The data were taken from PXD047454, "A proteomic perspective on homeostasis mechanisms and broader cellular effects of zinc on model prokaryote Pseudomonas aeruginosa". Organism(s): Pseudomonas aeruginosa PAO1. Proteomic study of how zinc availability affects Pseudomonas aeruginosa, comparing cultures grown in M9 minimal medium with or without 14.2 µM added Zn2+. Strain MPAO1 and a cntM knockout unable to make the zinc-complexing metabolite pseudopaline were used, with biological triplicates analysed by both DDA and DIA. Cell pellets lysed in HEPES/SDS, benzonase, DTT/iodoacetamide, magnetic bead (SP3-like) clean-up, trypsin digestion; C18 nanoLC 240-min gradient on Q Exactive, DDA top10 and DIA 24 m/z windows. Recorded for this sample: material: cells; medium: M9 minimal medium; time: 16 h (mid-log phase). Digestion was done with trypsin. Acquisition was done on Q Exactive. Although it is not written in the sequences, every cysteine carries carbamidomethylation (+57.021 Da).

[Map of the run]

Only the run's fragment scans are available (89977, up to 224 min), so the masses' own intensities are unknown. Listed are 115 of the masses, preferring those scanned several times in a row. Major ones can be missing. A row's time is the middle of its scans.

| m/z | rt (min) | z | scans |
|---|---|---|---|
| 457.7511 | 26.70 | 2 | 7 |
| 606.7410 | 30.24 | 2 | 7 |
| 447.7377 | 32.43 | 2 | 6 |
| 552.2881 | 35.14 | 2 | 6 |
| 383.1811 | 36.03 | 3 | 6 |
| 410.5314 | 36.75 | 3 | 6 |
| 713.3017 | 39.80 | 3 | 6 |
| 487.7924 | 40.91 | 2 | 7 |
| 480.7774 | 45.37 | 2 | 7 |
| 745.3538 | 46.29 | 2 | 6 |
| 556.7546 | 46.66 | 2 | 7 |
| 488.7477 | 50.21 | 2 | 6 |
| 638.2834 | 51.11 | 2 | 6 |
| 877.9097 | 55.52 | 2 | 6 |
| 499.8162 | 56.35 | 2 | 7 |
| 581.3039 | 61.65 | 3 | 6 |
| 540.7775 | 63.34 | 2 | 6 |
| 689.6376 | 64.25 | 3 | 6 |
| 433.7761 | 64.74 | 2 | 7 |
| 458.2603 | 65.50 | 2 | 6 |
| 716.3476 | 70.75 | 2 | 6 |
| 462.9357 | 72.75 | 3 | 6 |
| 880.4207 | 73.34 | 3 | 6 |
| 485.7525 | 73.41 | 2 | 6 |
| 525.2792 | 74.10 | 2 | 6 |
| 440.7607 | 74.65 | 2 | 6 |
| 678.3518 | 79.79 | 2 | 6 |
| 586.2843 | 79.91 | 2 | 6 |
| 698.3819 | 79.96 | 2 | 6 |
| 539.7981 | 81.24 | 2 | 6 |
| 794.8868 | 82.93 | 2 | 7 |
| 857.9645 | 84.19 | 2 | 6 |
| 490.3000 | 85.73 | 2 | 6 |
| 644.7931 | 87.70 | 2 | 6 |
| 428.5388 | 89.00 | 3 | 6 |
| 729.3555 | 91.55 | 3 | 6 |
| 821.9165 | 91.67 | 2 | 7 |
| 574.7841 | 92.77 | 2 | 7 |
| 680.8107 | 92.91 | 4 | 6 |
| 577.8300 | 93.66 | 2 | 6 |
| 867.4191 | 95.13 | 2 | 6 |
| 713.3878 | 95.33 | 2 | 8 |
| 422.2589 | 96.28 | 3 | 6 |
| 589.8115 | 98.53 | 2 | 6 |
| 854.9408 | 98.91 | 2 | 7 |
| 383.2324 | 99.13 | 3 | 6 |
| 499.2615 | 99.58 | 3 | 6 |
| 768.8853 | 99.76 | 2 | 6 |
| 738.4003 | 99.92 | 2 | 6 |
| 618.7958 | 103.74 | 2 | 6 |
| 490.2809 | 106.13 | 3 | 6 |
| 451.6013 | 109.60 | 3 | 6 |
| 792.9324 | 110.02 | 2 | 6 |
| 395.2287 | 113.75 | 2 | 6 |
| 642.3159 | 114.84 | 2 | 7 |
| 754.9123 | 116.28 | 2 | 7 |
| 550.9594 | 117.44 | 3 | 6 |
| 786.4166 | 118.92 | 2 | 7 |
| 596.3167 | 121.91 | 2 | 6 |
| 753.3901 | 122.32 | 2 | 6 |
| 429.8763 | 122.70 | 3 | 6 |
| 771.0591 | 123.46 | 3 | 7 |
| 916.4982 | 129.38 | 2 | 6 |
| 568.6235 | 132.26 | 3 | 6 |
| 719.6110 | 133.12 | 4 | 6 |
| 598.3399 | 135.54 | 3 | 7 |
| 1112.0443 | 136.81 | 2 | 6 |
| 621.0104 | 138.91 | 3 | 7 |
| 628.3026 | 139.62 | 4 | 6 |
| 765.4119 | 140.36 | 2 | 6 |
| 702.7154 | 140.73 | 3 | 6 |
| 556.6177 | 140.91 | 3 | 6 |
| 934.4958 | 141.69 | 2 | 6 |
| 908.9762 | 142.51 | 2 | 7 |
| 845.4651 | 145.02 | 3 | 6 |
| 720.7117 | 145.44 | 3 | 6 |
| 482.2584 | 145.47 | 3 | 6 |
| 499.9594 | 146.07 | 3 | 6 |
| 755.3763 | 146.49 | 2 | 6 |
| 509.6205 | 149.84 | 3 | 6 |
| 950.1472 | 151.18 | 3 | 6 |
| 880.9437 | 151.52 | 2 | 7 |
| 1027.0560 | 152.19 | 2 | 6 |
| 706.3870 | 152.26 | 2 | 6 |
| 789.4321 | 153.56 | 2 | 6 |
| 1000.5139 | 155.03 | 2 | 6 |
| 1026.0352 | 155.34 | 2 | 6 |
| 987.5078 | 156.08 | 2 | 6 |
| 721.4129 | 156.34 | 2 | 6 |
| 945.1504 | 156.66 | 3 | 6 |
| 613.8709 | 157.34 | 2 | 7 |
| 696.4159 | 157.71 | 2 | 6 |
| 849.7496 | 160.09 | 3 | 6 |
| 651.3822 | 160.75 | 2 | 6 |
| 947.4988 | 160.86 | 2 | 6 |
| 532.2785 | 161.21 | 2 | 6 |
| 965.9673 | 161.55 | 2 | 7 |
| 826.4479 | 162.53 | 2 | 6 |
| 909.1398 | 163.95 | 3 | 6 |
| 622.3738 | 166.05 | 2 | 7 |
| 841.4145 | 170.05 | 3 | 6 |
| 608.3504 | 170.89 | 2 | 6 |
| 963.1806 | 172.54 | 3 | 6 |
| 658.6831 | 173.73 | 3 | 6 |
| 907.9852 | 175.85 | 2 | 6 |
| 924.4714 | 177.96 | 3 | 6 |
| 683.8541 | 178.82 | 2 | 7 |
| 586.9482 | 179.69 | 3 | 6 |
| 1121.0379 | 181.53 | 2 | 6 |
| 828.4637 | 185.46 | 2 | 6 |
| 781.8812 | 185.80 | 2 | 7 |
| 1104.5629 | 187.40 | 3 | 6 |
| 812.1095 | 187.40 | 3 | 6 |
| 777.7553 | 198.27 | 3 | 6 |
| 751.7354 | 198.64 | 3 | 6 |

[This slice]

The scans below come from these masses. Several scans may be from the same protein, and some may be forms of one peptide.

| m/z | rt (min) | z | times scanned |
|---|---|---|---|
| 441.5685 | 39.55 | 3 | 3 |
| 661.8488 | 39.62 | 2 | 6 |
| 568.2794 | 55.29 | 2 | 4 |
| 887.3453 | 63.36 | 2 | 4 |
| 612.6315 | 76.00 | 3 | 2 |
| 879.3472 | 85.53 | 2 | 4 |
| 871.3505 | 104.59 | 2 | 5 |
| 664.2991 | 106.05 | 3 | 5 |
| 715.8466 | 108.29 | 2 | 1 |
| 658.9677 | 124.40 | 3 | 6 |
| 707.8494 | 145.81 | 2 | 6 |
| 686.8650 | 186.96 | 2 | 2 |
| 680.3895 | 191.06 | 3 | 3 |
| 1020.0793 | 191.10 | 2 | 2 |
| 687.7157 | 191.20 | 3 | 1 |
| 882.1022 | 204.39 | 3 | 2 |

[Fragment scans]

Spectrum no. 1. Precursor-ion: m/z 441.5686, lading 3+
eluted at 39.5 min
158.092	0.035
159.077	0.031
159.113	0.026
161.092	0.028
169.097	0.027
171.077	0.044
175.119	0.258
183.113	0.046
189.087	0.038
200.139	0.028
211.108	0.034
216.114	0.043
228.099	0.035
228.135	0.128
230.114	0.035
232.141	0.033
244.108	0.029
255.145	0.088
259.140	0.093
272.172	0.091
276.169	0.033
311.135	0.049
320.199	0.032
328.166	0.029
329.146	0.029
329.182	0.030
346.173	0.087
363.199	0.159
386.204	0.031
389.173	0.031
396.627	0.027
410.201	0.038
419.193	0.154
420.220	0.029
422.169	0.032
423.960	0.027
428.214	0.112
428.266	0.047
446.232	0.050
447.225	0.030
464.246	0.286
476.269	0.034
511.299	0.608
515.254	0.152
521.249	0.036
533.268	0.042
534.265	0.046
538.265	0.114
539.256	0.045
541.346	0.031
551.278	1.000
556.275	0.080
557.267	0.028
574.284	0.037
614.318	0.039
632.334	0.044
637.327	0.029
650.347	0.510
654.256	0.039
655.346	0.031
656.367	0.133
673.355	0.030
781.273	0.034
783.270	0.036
Sequence: VQTGSTVVSTSTR
Probability correct: 99%
Other contenders: none
Explained peaks:
m/z 158.092: y1-NH3+
m/z 159.077: int. TG
m/z 161.092: int. ST-CO
m/z 171.077: int. ST-H2O
m/z 175.119: y1+
m/z 189.087: int. ST
m/z 200.139: a2+
m/z 211.108: b2-NH3+
m/z 228.135: b2+
m/z 230.114: int. QT
m/z 259.140: y2-NH3+
m/z 276.169: y2+
m/z 329.182: b3+
m/z 346.173: y3-NH3+
m/z 363.199: y3+
m/z 386.204: b4+
m/z 446.232: y4-H2O+
m/z 447.225: y4-NH3+
m/z 464.246: y4+
m/z 533.268: y5-H2O+
m/z 551.278: y5+
m/z 556.275: b6-H2O+
m/z 574.284: b6+
m/z 632.334: y6-H2O+
m/z 650.347: y6+
m/z 655.346: b7-H2O+
m/z 673.355: b7+

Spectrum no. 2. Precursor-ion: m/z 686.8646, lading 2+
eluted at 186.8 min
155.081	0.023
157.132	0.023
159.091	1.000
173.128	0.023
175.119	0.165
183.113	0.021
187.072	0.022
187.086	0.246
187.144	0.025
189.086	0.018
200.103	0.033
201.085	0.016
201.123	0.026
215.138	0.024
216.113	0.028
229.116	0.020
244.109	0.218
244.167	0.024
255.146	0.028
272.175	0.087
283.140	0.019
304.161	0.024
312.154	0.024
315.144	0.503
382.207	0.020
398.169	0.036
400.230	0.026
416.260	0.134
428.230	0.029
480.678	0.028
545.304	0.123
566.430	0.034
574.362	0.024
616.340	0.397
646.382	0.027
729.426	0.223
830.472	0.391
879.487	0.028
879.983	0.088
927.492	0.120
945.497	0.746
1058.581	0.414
Sequence: AGWLDTLAEQLR
Probability correct: 99%
Other contenders: none
Explained peaks:
m/z 159.091: immonium W
m/z 175.119: y1+
m/z 187.144: int. TL-CO
m/z 201.085: int. AE
m/z 201.123: int. LD-CO
m/z 215.138: int. TL
m/z 216.113: int. GW-CO
m/z 229.116: int. LD
m/z 244.109: int. GW
m/z 315.144: b3+
m/z 416.260: y3+
m/z 428.230: b4+
m/z 545.304: y4+
m/z 616.340: y5+
m/z 729.426: y6+
m/z 830.472: y7+
m/z 927.492: y8-H2O+
m/z 945.497: y8+
m/z 1058.581: y9+

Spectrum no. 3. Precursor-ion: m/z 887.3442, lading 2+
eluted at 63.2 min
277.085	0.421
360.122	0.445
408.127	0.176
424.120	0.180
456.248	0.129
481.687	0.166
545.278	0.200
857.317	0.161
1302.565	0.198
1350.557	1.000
Sequence: M[Oxidation]EM[Oxidation]PGCSLCMGNQAR
Probability correct: 60%
Other contenders: something unlisted, 40%
Explained peaks:
m/z 277.085: b2+
m/z 360.122: b3-CH4SO+
m/z 424.120: b3+
m/z 545.278: y5+
m/z 1350.557: y12+

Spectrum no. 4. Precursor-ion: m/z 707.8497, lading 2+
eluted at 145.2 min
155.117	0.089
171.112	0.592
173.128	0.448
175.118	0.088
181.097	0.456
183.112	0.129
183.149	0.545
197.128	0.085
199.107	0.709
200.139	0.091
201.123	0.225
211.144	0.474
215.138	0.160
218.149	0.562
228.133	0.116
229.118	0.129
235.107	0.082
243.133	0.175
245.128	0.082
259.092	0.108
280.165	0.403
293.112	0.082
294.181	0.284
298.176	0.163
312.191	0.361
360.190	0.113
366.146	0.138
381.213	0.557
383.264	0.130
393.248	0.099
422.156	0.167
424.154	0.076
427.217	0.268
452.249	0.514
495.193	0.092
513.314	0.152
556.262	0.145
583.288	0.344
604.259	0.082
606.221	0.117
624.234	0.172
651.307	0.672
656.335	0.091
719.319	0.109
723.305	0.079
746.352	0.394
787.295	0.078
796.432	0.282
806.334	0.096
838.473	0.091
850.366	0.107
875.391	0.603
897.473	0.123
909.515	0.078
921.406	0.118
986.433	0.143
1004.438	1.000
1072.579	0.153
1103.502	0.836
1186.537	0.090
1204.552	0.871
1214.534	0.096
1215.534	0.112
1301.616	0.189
Sequence: LPTVEEYMAYAK
Probability correct: 99%
Other contenders: none
Explained peaks:
m/z 171.112: int. PT-CO
m/z 181.097: int. PT-H2O
m/z 183.149: a2+
m/z 199.107: int. PT
m/z 200.139: y2-H2O+
m/z 201.123: y2-NH3+
m/z 211.144: b2+
m/z 218.149: y2+
m/z 229.118: int. VE
m/z 235.107: int. AY
m/z 259.092: int. EE
m/z 280.165: int. PTV-H2O
m/z 293.112: int. EY
m/z 294.181: b3-H2O+
m/z 298.176: int. PTV
m/z 312.191: b3+
m/z 366.146: int. YMA
m/z 381.213: y3+
m/z 393.248: b4-H2O+
m/z 422.156: int. EEY
m/z 424.154: int. EYM
m/z 427.217: int. PTVE
m/z 452.249: y4+
m/z 495.193: int. EYMA
m/z 556.262: int. PTVEE
m/z 583.288: y5+
m/z 651.307: y11++
m/z 719.319: int. PTVEEY
m/z 746.352: y6+
m/z 875.391: y7+
m/z 986.433: y8-H2O+
m/z 1004.438: y8+
m/z 1103.502: y9+
m/z 1186.537: y10-H2O+
m/z 1204.552: y10+
m/z 1301.616: y11+

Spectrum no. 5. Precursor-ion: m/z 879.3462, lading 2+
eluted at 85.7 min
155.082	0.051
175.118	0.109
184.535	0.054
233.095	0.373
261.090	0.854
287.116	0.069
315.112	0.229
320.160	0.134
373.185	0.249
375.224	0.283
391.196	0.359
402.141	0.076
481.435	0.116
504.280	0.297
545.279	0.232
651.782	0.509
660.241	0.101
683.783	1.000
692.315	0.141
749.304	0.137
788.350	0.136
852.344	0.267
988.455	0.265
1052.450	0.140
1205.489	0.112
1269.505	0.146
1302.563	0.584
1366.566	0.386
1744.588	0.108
Sequence: MEMPGCSLCM[Oxidation]GNQAR
Probability correct: 99%
Other contenders: none
Explained peaks:
m/z 155.082: int. PG
m/z 175.118: y1+
m/z 233.095: a2+
m/z 261.090: b2+
m/z 315.112: int. PGC
m/z 402.141: int. PGCS
m/z 545.279: y5+
m/z 651.782: y12-CH4SO++
m/z 683.783: y12++
m/z 692.315: y6+
m/z 749.304: y13++
m/z 788.350: y7-CH4SO+
m/z 852.344: y7+
m/z 988.455: y9-CH4SO+
m/z 1052.450: y9+
m/z 1269.505: y11+
m/z 1302.563: y12-CH4SO+
m/z 1366.566: y12+

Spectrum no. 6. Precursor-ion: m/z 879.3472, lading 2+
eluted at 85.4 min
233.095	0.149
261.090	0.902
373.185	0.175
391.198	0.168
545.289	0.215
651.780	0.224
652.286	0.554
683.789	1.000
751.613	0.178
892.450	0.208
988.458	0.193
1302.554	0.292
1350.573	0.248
Sequence: MEMPGCSLCM[Oxidation]GNQAR
Probability correct: 45%
Other contenders: MEM[Oxidation]PGCSLCMGNQAR, 15%; something unlisted, 40%
Explained peaks (first sequence):
m/z 233.095: a2+
m/z 261.090: b2+
m/z 545.289: y5+
m/z 683.789: y12++
m/z 988.458: y9-CH4SO+

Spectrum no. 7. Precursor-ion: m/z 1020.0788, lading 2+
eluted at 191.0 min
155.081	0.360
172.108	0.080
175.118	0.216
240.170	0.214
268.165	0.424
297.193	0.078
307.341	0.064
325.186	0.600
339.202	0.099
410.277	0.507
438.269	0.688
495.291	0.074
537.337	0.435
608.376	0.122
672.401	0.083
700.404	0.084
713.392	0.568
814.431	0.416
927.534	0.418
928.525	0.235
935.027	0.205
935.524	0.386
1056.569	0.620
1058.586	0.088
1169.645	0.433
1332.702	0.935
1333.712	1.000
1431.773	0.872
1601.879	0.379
Sequence: AVPGLGIVYLELTPAVAAER
Probability correct: 99%
Other contenders: none
Explained peaks:
m/z 155.081: int. PG
m/z 175.118: y1+
m/z 240.170: a3+
m/z 268.165: b3+
m/z 297.193: a4+
m/z 325.186: b4+
m/z 339.202: int. PAVA
m/z 410.277: a5+
m/z 438.269: b5+
m/z 495.291: b6+
m/z 537.337: int. PGLGIV
m/z 608.376: b7+
m/z 713.392: y7+
m/z 814.431: y8+
m/z 927.534: y9+
m/z 935.027: y18++
m/z 935.524: y18++ isotope
m/z 1056.569: y10+
m/z 1169.645: y11+
m/z 1332.702: y12+
m/z 1333.712: y12+ isotope
m/z 1431.773: y13+
m/z 1601.879: y15+

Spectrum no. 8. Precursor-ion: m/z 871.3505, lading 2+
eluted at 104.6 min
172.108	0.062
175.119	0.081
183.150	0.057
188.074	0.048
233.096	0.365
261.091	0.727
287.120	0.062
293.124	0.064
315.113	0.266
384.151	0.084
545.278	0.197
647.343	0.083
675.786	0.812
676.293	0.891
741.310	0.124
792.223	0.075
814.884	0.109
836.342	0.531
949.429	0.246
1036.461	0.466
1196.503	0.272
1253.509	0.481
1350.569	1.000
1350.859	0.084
Compared with scan 5, the neutral mass is about 15.99 Da lighter. Shared peaks include scan 5's b2+, y1+ and y5+. Moved by the same mass, divided by the ion's charge: that scan's y7+ to 836.342, y9+ to 1036.461, y11+ to 1253.509, y12+ to 1350.569, y12++ to 675.786.
Sequence: MEMPGCSLCMGNQAR
Probability correct: 99%
Other contenders: none
Explained peaks:
m/z 175.119: y1+
m/z 233.096: a2+
m/z 261.091: b2+
m/z 315.113: int. PGC
m/z 545.278: y5+
m/z 675.786: y12++
m/z 676.293: y12++ isotope
m/z 741.310: y13++
m/z 836.342: y7+
m/z 949.429: y8+
m/z 1036.461: y9+
m/z 1196.503: y10+
m/z 1253.509: y11+
m/z 1350.569: y12+

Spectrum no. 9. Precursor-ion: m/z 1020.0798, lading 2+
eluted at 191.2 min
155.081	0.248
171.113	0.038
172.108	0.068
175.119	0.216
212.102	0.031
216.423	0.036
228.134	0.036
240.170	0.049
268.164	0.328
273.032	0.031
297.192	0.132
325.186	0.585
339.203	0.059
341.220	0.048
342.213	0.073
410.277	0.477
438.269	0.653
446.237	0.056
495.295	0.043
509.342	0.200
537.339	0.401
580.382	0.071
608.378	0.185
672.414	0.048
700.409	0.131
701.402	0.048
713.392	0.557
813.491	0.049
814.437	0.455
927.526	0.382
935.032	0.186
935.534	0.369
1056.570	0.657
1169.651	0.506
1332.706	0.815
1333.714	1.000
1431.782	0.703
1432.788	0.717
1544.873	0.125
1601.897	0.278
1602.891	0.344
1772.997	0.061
The same precursor as scan 7 and at about the same time. The peaks in common include that scan's y8+, y9+, y10+, y11+, y12+, y13+, y15+ and y18++.
Sequence: AVPGLGIVYLELTPAVAAER
Probability correct: 99%
Other contenders: none
Explained peaks:
m/z 155.081: int. PG
m/z 171.113: b2+
m/z 175.119: y1+
m/z 228.134: int. GLG
m/z 240.170: a3+
m/z 268.164: b3+
m/z 297.192: a4+
m/z 325.186: b4+
m/z 339.203: int. PAVA
m/z 341.220: int. GLGI
m/z 410.277: a5+
m/z 438.269: b5+
m/z 446.237: y4+
m/z 495.295: b6+
m/z 537.339: int. PGLGIV
m/z 580.382: a7+
m/z 608.378: b7+
m/z 713.392: y7+
m/z 814.437: y8+
m/z 927.526: y9+
m/z 935.032: y18++
m/z 935.534: y18++ isotope
m/z 1056.570: y10+
m/z 1169.651: y11+
m/z 1332.706: y12+
m/z 1333.714: y12+ isotope
m/z 1431.782: y13+
m/z 1432.788: y13+ isotope
m/z 1544.873: y14+
m/z 1601.897: y15+
m/z 1602.891: y15+ isotope

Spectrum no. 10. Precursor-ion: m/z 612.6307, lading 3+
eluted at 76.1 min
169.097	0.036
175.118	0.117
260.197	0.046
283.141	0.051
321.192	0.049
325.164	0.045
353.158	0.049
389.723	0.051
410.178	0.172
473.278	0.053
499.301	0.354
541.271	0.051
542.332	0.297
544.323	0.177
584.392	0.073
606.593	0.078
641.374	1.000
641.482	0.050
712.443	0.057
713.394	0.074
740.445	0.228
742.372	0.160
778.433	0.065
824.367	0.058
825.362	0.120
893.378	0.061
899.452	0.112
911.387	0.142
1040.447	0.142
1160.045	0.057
Sequence: SGAHGIEGDSFHPAANIR
Probability correct: 99%
Other contenders: none
Explained peaks:
m/z 169.097: int. PA
m/z 175.118: y1+
m/z 321.192: y6++
m/z 325.164: a4+
m/z 353.158: b4+
m/z 389.723: y7++
m/z 410.178: b5+
m/z 473.278: y4+
m/z 544.323: y5+
m/z 641.374: y6+
m/z 742.372: y14++
m/z 778.433: y7+
m/z 824.367: b9+
m/z 893.378: b10-H2O+
m/z 911.387: b10+
m/z 1040.447: b11-H2O+

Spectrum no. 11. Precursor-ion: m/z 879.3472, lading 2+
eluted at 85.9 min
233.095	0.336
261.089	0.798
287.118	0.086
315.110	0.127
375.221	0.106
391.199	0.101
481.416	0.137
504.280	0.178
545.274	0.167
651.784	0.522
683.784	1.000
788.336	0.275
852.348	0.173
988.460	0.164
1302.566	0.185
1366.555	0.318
Same precursor as scan 5 and at about the same time. Recurring here: scan 5's b2+, y5+, y7+, y12+ and y12++.
Sequence: MEMPGCSLCM[Oxidation]GNQAR
Probability correct: 90%
Other contenders: none
Explained peaks:
m/z 233.095: a2+
m/z 261.089: b2+
m/z 315.110: int. PGC
m/z 545.274: y5+
m/z 651.784: y12-CH4SO++
m/z 683.784: y12++
m/z 852.348: y7+
m/z 988.460: y9-CH4SO+
m/z 1302.566: y12-CH4SO+
m/z 1366.555: y12+

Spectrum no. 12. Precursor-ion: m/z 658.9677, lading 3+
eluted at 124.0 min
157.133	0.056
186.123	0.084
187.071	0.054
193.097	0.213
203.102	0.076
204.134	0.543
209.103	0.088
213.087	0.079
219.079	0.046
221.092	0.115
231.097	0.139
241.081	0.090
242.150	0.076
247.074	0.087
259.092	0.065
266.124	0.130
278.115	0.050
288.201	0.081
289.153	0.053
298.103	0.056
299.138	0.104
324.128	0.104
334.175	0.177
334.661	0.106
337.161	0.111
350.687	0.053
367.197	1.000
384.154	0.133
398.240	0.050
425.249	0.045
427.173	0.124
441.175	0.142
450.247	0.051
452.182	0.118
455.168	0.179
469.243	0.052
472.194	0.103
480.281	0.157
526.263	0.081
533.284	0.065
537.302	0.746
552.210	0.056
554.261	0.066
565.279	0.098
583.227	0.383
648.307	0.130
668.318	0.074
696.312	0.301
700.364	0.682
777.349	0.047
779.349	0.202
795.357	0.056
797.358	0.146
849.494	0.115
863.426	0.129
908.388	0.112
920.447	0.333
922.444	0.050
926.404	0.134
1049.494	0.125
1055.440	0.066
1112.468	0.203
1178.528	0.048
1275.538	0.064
Sequence: MDAHQLTEEGYYGIYGK
Probability correct: 99%
Other contenders: none
Explained peaks:
m/z 186.123: y2-H2O+
m/z 187.071: int. DA
m/z 193.097: int. GY-CO
m/z 203.102: int. TE-CO
m/z 204.134: y2+
m/z 209.103: int. AH
m/z 213.087: int. TE-H2O
m/z 219.079: a2+
m/z 221.092: int. GY
m/z 231.097: int. TE
m/z 241.081: int. EE-H2O
m/z 242.150: int. QL
m/z 247.074: b2+
m/z 259.092: int. EE
m/z 266.124: int. HQ
m/z 324.128: int. DAH
m/z 334.175: int. YGI
m/z 337.161: int. AHQ
m/z 350.687: y6++
m/z 367.197: y3+
m/z 384.154: int. GYY
m/z 427.173: a4+
m/z 441.175: int. GYYG
m/z 450.247: int. AHQL
m/z 455.168: b4+
m/z 480.281: y4+
m/z 537.302: y5+
m/z 583.227: b5+
m/z 668.318: a6+
m/z 696.312: b6+
m/z 700.364: y6+
m/z 779.349: b7-H2O+
m/z 797.358: b7+
m/z 863.426: y7+
m/z 908.388: b8-H2O+
m/z 920.447: y8+
m/z 926.404: b8+
m/z 1049.494: y9+
m/z 1055.440: b9+
m/z 1112.468: b10+
m/z 1178.528: y10+
m/z 1275.538: b11+

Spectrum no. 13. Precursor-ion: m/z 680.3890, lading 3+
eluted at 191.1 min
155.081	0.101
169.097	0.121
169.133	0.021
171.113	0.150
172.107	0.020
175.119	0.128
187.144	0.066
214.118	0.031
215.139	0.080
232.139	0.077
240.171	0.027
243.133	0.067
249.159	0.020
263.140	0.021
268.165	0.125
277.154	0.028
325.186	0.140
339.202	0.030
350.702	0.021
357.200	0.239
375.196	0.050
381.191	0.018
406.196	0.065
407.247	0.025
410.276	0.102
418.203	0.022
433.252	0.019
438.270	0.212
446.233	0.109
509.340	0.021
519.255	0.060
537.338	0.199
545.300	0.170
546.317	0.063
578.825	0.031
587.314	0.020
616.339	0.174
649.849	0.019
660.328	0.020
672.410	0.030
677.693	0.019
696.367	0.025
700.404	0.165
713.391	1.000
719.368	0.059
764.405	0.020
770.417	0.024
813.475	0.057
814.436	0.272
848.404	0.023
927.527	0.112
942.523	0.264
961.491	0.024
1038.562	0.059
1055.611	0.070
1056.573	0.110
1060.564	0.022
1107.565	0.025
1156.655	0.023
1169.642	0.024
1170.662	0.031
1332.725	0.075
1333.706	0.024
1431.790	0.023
Same neutral mass as scan 9, in a different charge state and at about the same time. Shared peaks include scan 9's y4+, y7+, y8+, y9+, y10+, y11+, y12+ and y13+.
Sequence: AVPGLGIVYLELTPAVAAER
Probability correct: 99%
Other contenders: none
Explained peaks:
m/z 155.081: int. PG
m/z 169.097: int. PA
m/z 171.113: b2+
m/z 175.119: y1+
m/z 187.144: int. LT-CO
m/z 215.139: int. LT
m/z 240.171: a3+
m/z 243.133: int. LE
m/z 249.159: int. YL-CO
m/z 263.140: int. VY
m/z 268.165: b3+
m/z 277.154: int. YL
m/z 325.186: b4+
m/z 339.202: int. PAVA
m/z 357.200: y7++
m/z 375.196: y3+
m/z 406.196: int. YLE
m/z 410.276: a5+
m/z 438.270: b5+
m/z 446.233: y4+
m/z 537.338: int. PGLGIV
m/z 545.300: y5+
m/z 616.339: y6+
m/z 696.367: y7-NH3+
m/z 713.391: y7+
m/z 814.436: y8+
m/z 927.527: y9+
m/z 1038.562: y10-H2O+
m/z 1056.573: y10+
m/z 1169.642: y11+
m/z 1332.725: y12+
m/z 1431.790: y13+

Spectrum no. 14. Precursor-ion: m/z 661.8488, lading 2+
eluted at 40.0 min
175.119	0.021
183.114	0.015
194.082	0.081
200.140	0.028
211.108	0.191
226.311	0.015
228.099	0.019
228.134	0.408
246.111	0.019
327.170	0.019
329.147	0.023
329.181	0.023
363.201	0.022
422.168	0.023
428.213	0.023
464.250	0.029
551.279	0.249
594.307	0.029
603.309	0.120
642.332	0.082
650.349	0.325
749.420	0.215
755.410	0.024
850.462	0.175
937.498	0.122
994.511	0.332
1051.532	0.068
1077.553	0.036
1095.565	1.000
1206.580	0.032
The same neutral mass as scan 1, in a different charge state and at about the same time. Shared peaks include scan 1's b2+, b3+, y1+, y3+, y4+, y5+ and y6+.
Sequence: VQTGSTVVSTSTR
Probability correct: 99%
Other contenders: none
Explained peaks:
m/z 175.119: y1+
m/z 200.140: a2+
m/z 211.108: b2-NH3+
m/z 228.099: int. TGS-H2O
m/z 228.134: b2+
m/z 246.111: int. TGS
m/z 329.181: b3+
m/z 363.201: y3+
m/z 464.250: y4+
m/z 551.279: y5+
m/z 603.309: y12-H2O++
m/z 650.349: y6+
m/z 749.420: y7+
m/z 850.462: y8+
m/z 937.498: y9+
m/z 994.511: y10+
m/z 1077.553: y11-H2O+
m/z 1095.565: y11+

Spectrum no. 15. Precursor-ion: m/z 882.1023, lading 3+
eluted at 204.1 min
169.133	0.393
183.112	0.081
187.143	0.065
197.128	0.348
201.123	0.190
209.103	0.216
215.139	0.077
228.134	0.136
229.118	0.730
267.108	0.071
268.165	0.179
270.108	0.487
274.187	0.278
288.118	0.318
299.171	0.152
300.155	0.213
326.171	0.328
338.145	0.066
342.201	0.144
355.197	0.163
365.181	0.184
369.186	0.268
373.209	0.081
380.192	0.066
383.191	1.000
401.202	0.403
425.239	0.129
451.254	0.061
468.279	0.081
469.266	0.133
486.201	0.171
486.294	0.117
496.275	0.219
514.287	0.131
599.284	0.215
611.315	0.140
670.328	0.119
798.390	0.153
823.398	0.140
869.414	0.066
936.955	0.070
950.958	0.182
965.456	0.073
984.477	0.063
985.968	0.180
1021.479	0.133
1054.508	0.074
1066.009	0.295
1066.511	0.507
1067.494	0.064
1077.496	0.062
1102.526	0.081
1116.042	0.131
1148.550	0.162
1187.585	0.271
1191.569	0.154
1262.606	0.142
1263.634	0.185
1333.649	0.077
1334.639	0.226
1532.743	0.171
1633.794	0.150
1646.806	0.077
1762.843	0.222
Sequence: LDATLPVECLAQAAHAWWLEHAAA
Probability correct: 90%
Other contenders: none
Explained peaks:
m/z 201.123: a2+
m/z 229.118: b2+
m/z 270.108: int. DAT-H2O
m/z 288.118: int. DAT
m/z 300.155: b3+
m/z 326.171: int. PVE
m/z 338.145: int. EHA
m/z 369.186: y4+
m/z 373.209: a4+
m/z 380.192: int. LEH
m/z 383.191: b4-H2O+
m/z 401.202: b4+
m/z 486.201: int. PVEC
m/z 486.294: a5+
m/z 496.275: b5-H2O+
m/z 514.287: b5+
m/z 599.284: int. PVECL
m/z 611.315: y6+
m/z 965.456: y8-H2O+
m/z 1054.508: y9+
m/z 1066.009: y19++
m/z 1066.511: y19++ isotope
m/z 1191.569: y10+
m/z 1262.606: y11+
m/z 1333.649: y12+
m/z 1532.743: y14+

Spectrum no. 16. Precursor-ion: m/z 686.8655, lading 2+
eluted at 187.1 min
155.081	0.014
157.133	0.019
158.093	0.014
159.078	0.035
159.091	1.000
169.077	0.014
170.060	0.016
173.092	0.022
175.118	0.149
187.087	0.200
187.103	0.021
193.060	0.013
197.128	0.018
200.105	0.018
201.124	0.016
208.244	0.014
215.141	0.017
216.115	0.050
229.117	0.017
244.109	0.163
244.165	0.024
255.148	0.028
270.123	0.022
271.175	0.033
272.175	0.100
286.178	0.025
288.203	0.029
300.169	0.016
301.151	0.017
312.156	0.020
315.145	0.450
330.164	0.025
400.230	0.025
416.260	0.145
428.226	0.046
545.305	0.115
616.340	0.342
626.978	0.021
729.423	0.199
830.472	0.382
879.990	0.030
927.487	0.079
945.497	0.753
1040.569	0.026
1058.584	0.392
Same precursor as scan 2 and at about the same time. The peaks in common include that scan's y1+, y3+, y4+, y5+, y6+, y7+, y8+ and y9+.
Sequence: AGWLDTLAEQLR
Probability correct: 99%
Other contenders: none
Explained peaks:
m/z 158.093: y1-NH3+
m/z 159.091: immonium W
m/z 175.118: y1+
m/z 197.128: int. TL-H2O
m/z 201.124: int. LD-CO
m/z 215.141: int. TL
m/z 216.115: int. GW-CO
m/z 229.117: int. LD
m/z 244.109: int. GW
m/z 271.175: y2-NH3+
m/z 272.175: int. WL-CO
m/z 286.178: int. TLA
m/z 288.203: y2+
m/z 300.169: int. WL
m/z 312.156: int. LDT-H2O
m/z 315.145: b3+
m/z 330.164: int. LDT
m/z 416.260: y3+
m/z 428.226: b4+
m/z 545.305: y4+
m/z 616.340: y5+
m/z 729.423: y6+
m/z 830.472: y7+
m/z 927.487: y8-H2O+
m/z 945.497: y8+
m/z 1040.569: y9-H2O+
m/z 1058.584: y9+

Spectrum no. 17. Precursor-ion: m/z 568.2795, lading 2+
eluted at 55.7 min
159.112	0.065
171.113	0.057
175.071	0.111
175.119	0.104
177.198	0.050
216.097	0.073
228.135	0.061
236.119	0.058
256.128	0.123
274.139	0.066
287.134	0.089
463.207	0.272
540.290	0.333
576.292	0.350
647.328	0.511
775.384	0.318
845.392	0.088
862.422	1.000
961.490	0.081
Sequence: SSVSQALCQR
Probability correct: 99%
Other contenders: none
Explained peaks:
m/z 175.071: b2+
m/z 175.119: y1+
m/z 216.097: int. SQ
m/z 256.128: b3-H2O+
m/z 274.139: b3+
m/z 287.134: int. SQA
m/z 463.207: y3+
m/z 576.292: y4+
m/z 647.328: y5+
m/z 775.384: y6+
m/z 845.392: y7-NH3+
m/z 862.422: y7+
m/z 961.490: y8+

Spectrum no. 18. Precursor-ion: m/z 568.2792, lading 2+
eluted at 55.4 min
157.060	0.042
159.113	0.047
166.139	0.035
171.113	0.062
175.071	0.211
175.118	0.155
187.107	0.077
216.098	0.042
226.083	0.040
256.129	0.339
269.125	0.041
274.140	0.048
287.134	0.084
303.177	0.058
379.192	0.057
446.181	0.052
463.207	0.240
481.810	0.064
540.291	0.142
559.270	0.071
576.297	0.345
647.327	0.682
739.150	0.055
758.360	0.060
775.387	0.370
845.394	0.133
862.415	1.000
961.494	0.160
The same precursor as scan 17 and at about the same time. The peaks in common include that scan's b3+, y1+, y3+, y4+, y5+, y6+, y7+ and y8+.
Sequence: SSVSQALCQR
Probability correct: 99%
Other contenders: none
Explained peaks:
m/z 157.060: b2-H2O+
m/z 159.113: int. SV-CO
m/z 175.071: b2+
m/z 175.118: y1+
m/z 187.107: int. SV
m/z 216.098: int. SQ
m/z 256.129: b3-H2O+
m/z 269.125: int. SQA-H2O
m/z 274.140: b3+
m/z 287.134: int. SQA
m/z 303.177: y2+
m/z 446.181: y3-NH3+
m/z 463.207: y3+
m/z 559.270: p-H2O++
m/z 576.297: y4+
m/z 647.327: y5+
m/z 758.360: y6-NH3+
m/z 775.387: y6+
m/z 845.394: y7-NH3+
m/z 862.415: y7+
m/z 961.494: y8+

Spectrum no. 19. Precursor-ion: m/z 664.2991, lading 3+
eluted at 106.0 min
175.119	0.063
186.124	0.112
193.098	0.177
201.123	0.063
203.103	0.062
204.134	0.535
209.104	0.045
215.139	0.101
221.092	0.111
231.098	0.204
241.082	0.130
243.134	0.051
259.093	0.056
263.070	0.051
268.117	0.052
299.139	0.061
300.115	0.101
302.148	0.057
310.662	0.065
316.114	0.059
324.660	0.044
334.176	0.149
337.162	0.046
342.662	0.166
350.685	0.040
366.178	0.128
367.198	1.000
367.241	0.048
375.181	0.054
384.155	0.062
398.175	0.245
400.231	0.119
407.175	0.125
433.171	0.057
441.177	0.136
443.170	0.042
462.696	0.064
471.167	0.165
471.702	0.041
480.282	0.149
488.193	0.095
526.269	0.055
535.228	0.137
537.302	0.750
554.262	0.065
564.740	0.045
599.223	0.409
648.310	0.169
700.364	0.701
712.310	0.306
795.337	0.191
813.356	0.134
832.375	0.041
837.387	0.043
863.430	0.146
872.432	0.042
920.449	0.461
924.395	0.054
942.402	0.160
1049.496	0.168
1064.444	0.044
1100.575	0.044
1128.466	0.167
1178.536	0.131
Relative to scan 12, the neutral mass is about 15.99 Da heavier. Recurring here: scan 12's y4+, y5+, y6+, y6++, y7+, y8+, y9+ and y10+. Shifted by that mass: scan 12's b2+ to 263.070, b4+ to 471.167, b5+ to 599.223, b6+ to 712.310, b7+ to 813.356.
Sequence: M[Oxidation]DAHQLTEEGYYGIYGK
Probability correct: 99%
Other contenders: none
Explained peaks:
m/z 186.124: y2-H2O+
m/z 193.098: int. GY-CO
m/z 203.103: int. TE-CO
m/z 204.134: y2+
m/z 209.104: int. AH
m/z 215.139: int. LT
m/z 221.092: int. GY
m/z 231.098: int. TE
m/z 241.082: int. EE-H2O
m/z 259.093: int. EE
m/z 263.070: b2+
m/z 300.115: b5++
m/z 316.114: int. EEG
m/z 334.176: int. YGI
m/z 337.162: int. AHQ
m/z 350.685: y6++
m/z 367.198: y3+
m/z 384.155: int. GYY
m/z 398.175: b7-H2O++
m/z 407.175: b7++
m/z 441.177: int. GYYG
m/z 443.170: a4+
m/z 462.696: b8-H2O++
m/z 471.167: b4+
m/z 471.702: b8++
m/z 480.282: y4+
m/z 535.228: b5-CH4SO+
m/z 537.302: y5+
m/z 564.740: b10++
m/z 599.223: b5+
m/z 648.310: b6-CH4SO+
m/z 700.364: y6+
m/z 712.310: b6+
m/z 795.337: b7-H2O+
m/z 813.356: b7+
m/z 863.430: y7+
m/z 920.449: y8+
m/z 924.395: b8-H2O+
m/z 942.402: b8+
m/z 1049.496: y9+
m/z 1128.466: b10+
m/z 1178.536: y10+

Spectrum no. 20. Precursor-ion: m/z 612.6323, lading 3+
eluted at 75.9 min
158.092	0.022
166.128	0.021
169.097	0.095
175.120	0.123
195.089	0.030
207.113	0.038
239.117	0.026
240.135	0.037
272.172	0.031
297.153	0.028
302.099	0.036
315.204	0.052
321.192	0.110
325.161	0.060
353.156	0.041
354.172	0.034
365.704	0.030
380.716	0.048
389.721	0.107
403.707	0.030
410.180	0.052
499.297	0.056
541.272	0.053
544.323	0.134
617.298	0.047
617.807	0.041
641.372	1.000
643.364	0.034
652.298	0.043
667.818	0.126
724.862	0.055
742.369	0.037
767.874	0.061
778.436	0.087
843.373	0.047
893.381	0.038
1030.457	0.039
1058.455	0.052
Same precursor as scan 10 and at about the same time. The peaks in common include that scan's b5+, y1+, y5+, y6+, y6++, y7+, y7++ and y14++.
Sequence: SGAHGIEGDSFHPAANIR
Probability correct: 90%
Other contenders: none
Explained peaks:
m/z 158.092: y1-NH3+
m/z 169.097: int. PA
m/z 175.120: y1+
m/z 195.089: int. HG
m/z 240.135: int. PAA
m/z 302.099: int. EGD
m/z 321.192: y6++
m/z 325.161: a4+
m/z 353.156: b4+
m/z 389.721: y7++
m/z 410.180: b5+
m/z 544.323: y5+
m/z 641.372: y6+
m/z 652.298: b7+
m/z 742.369: y14++
m/z 778.436: y7+
m/z 893.381: b10-H2O+
m/z 1030.457: a11+
m/z 1058.455: b11+

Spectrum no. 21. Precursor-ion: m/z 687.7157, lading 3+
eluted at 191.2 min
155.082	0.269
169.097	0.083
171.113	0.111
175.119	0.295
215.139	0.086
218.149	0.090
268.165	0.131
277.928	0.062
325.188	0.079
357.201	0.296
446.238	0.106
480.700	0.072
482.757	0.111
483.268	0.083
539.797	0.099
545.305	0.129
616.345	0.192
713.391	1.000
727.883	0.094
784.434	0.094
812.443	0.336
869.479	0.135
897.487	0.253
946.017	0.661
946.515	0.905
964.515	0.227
Sequence: AVPGLGIVYLELTPAVAAER + a sodium ion in place of a proton (+21.982 Da) (site open)
Probability correct: 40%
Other contenders: something unlisted, 60%
Explained peaks:
m/z 155.082: int. PG
m/z 169.097: int. PA
m/z 171.113: b2+
m/z 175.119: y1+
m/z 215.139: int. LT
m/z 268.165: b3+
m/z 325.188: b4+
m/z 357.201: y7++
m/z 446.238: y4+
m/z 545.305: y5+
m/z 616.345: y6+
m/z 713.391: y7+
m/z 812.443: y15++
m/z 897.487: y17++
m/z 946.017: y18++
m/z 946.515: y18++ isotope

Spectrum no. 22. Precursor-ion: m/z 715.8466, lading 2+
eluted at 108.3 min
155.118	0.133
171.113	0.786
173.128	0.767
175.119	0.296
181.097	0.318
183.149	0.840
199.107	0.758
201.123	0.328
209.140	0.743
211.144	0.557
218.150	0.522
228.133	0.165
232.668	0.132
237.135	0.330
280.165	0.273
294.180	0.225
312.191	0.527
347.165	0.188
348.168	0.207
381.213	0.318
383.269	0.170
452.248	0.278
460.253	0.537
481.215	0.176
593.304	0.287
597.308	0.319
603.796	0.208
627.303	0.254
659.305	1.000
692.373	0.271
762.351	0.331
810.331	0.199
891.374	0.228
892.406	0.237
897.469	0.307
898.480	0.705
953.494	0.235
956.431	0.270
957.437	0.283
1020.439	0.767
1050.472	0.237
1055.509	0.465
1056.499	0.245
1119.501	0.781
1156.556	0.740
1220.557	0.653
Compared with scan 4, this peptide measures about 15.99 Da heavier. Shared peaks include scan 4's b2+, b3+, y2+, y3+ and y4+. Shifted by that mass, divided by the ion's charge: that scan's y6+ to 762.351, y8+ to 1020.439, y9+ to 1119.501, y10+ to 1220.557, y11++ to 659.305.
Sequence: LPTVEEYM[Oxidation]AYAK
Probability correct: 99%
Other contenders: none
Explained peaks:
m/z 183.149: a2+
m/z 201.123: y2-NH3+
m/z 211.144: b2+
m/z 218.150: y2+
m/z 294.180: b3-H2O+
m/z 312.191: b3+
m/z 381.213: y3+
m/z 452.248: y4+
m/z 627.303: y11-CH4SO++
m/z 659.305: y11++
m/z 762.351: y6+
m/z 956.431: y8-CH4SO+
m/z 957.437: y8-CH4SO+ isotope
m/z 1020.439: y8+
m/z 1050.472: b9+
m/z 1055.509: y9-CH4SO+
m/z 1119.501: y9+
m/z 1156.556: y10-CH4SO+
m/z 1220.557: y10+

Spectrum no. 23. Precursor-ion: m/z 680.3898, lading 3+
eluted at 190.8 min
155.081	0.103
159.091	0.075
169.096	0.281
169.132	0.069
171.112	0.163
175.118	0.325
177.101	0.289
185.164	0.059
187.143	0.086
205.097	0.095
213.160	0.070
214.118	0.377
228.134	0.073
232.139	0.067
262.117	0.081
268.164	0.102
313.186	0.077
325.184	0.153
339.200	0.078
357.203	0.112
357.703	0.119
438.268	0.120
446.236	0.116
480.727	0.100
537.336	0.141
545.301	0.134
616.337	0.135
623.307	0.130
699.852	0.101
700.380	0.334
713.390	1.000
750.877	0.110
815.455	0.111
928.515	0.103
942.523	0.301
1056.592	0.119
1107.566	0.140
Same precursor as scan 13 and at about the same time. The peaks in common include scan 13's b3+, b4+, b5+, y1+, y4+, y5+, y6+ and y7+.
Sequence: AVPGLGIVYLELTPAVAAER
Probability correct: 90%
Other contenders: none
Explained peaks:
m/z 171.112: b2+
m/z 175.118: y1+
m/z 228.134: int. GLG
m/z 268.164: b3+
m/z 313.186: int. AVAA
m/z 325.184: b4+
m/z 339.200: int. PAVA
m/z 438.268: b5+
m/z 446.236: y4+
m/z 537.336: int. PGLGIV
m/z 545.301: y5+
m/z 616.337: y6+
m/z 713.390: y7+

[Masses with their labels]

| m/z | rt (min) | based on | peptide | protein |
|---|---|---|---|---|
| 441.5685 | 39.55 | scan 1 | VQTGSTVVSTSTR | acnB |
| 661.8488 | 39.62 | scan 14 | VQTGSTVVSTSTR | acnB |
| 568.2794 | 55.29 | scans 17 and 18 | SSVSQALCQR | Gluconokinase (G3XD53) |
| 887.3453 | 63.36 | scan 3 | M[Oxidation]EM[Oxidation]PGCSLCMGNQAR (uncertain) | acnB, if the peptide is right |
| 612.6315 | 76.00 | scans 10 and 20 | SGAHGIEGDSFHPAANIR | Gluconokinase (G3XD53) |
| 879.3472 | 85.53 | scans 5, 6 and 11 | MEMPGCSLCM[Oxidation]GNQAR | acnB |
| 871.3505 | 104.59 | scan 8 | MEMPGCSLCMGNQAR | acnB |
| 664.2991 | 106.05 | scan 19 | M[Oxidation]DAHQLTEEGYYGIYGK | acnB |
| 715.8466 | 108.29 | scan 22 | LPTVEEYM[Oxidation]AYAK | acnB |
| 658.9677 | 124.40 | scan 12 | MDAHQLTEEGYYGIYGK | acnB |
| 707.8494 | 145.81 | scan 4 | LPTVEEYMAYAK | acnB |
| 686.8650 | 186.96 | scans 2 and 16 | AGWLDTLAEQLR | Gluconokinase (G3XD53) |
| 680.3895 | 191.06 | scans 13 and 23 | AVPGLGIVYLELTPAVAAER | Gluconokinase (G3XD53) |
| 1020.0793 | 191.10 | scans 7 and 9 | AVPGLGIVYLELTPAVAAER | Gluconokinase (G3XD53) |
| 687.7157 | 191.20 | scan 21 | AVPGLGIVYLELTPAVAAER plus a sodium ion in place of a proton (+21.982 Da), site not determined (only a guess) | Gluconokinase (G3XD53), if the peptide is right |
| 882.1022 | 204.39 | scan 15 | LDATLPVECLAQAAHAWWLEHAAA | Gluconokinase (G3XD53) |

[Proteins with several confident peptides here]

- Scans 1, 4, 5, 8, 11, 12, 14, 19 and 22: 4 peptides of Aconitate hydratase B (acnB, Q9I2V5). These scans cover residues 746-762, 767-794 and 823-834 of its 869 residues. Scans 3 and 6 may belong here too.
- Scans 2, 7, 9, 10, 13, 15, 16, 17, 18, 20 and 23: 5 peptides of Gluconokinase (PA2321, G3XD53). These scans cover residues 19-46, 60-71, 98-117 and 150-173 of its 173 residues. Scan 21 may belong here too.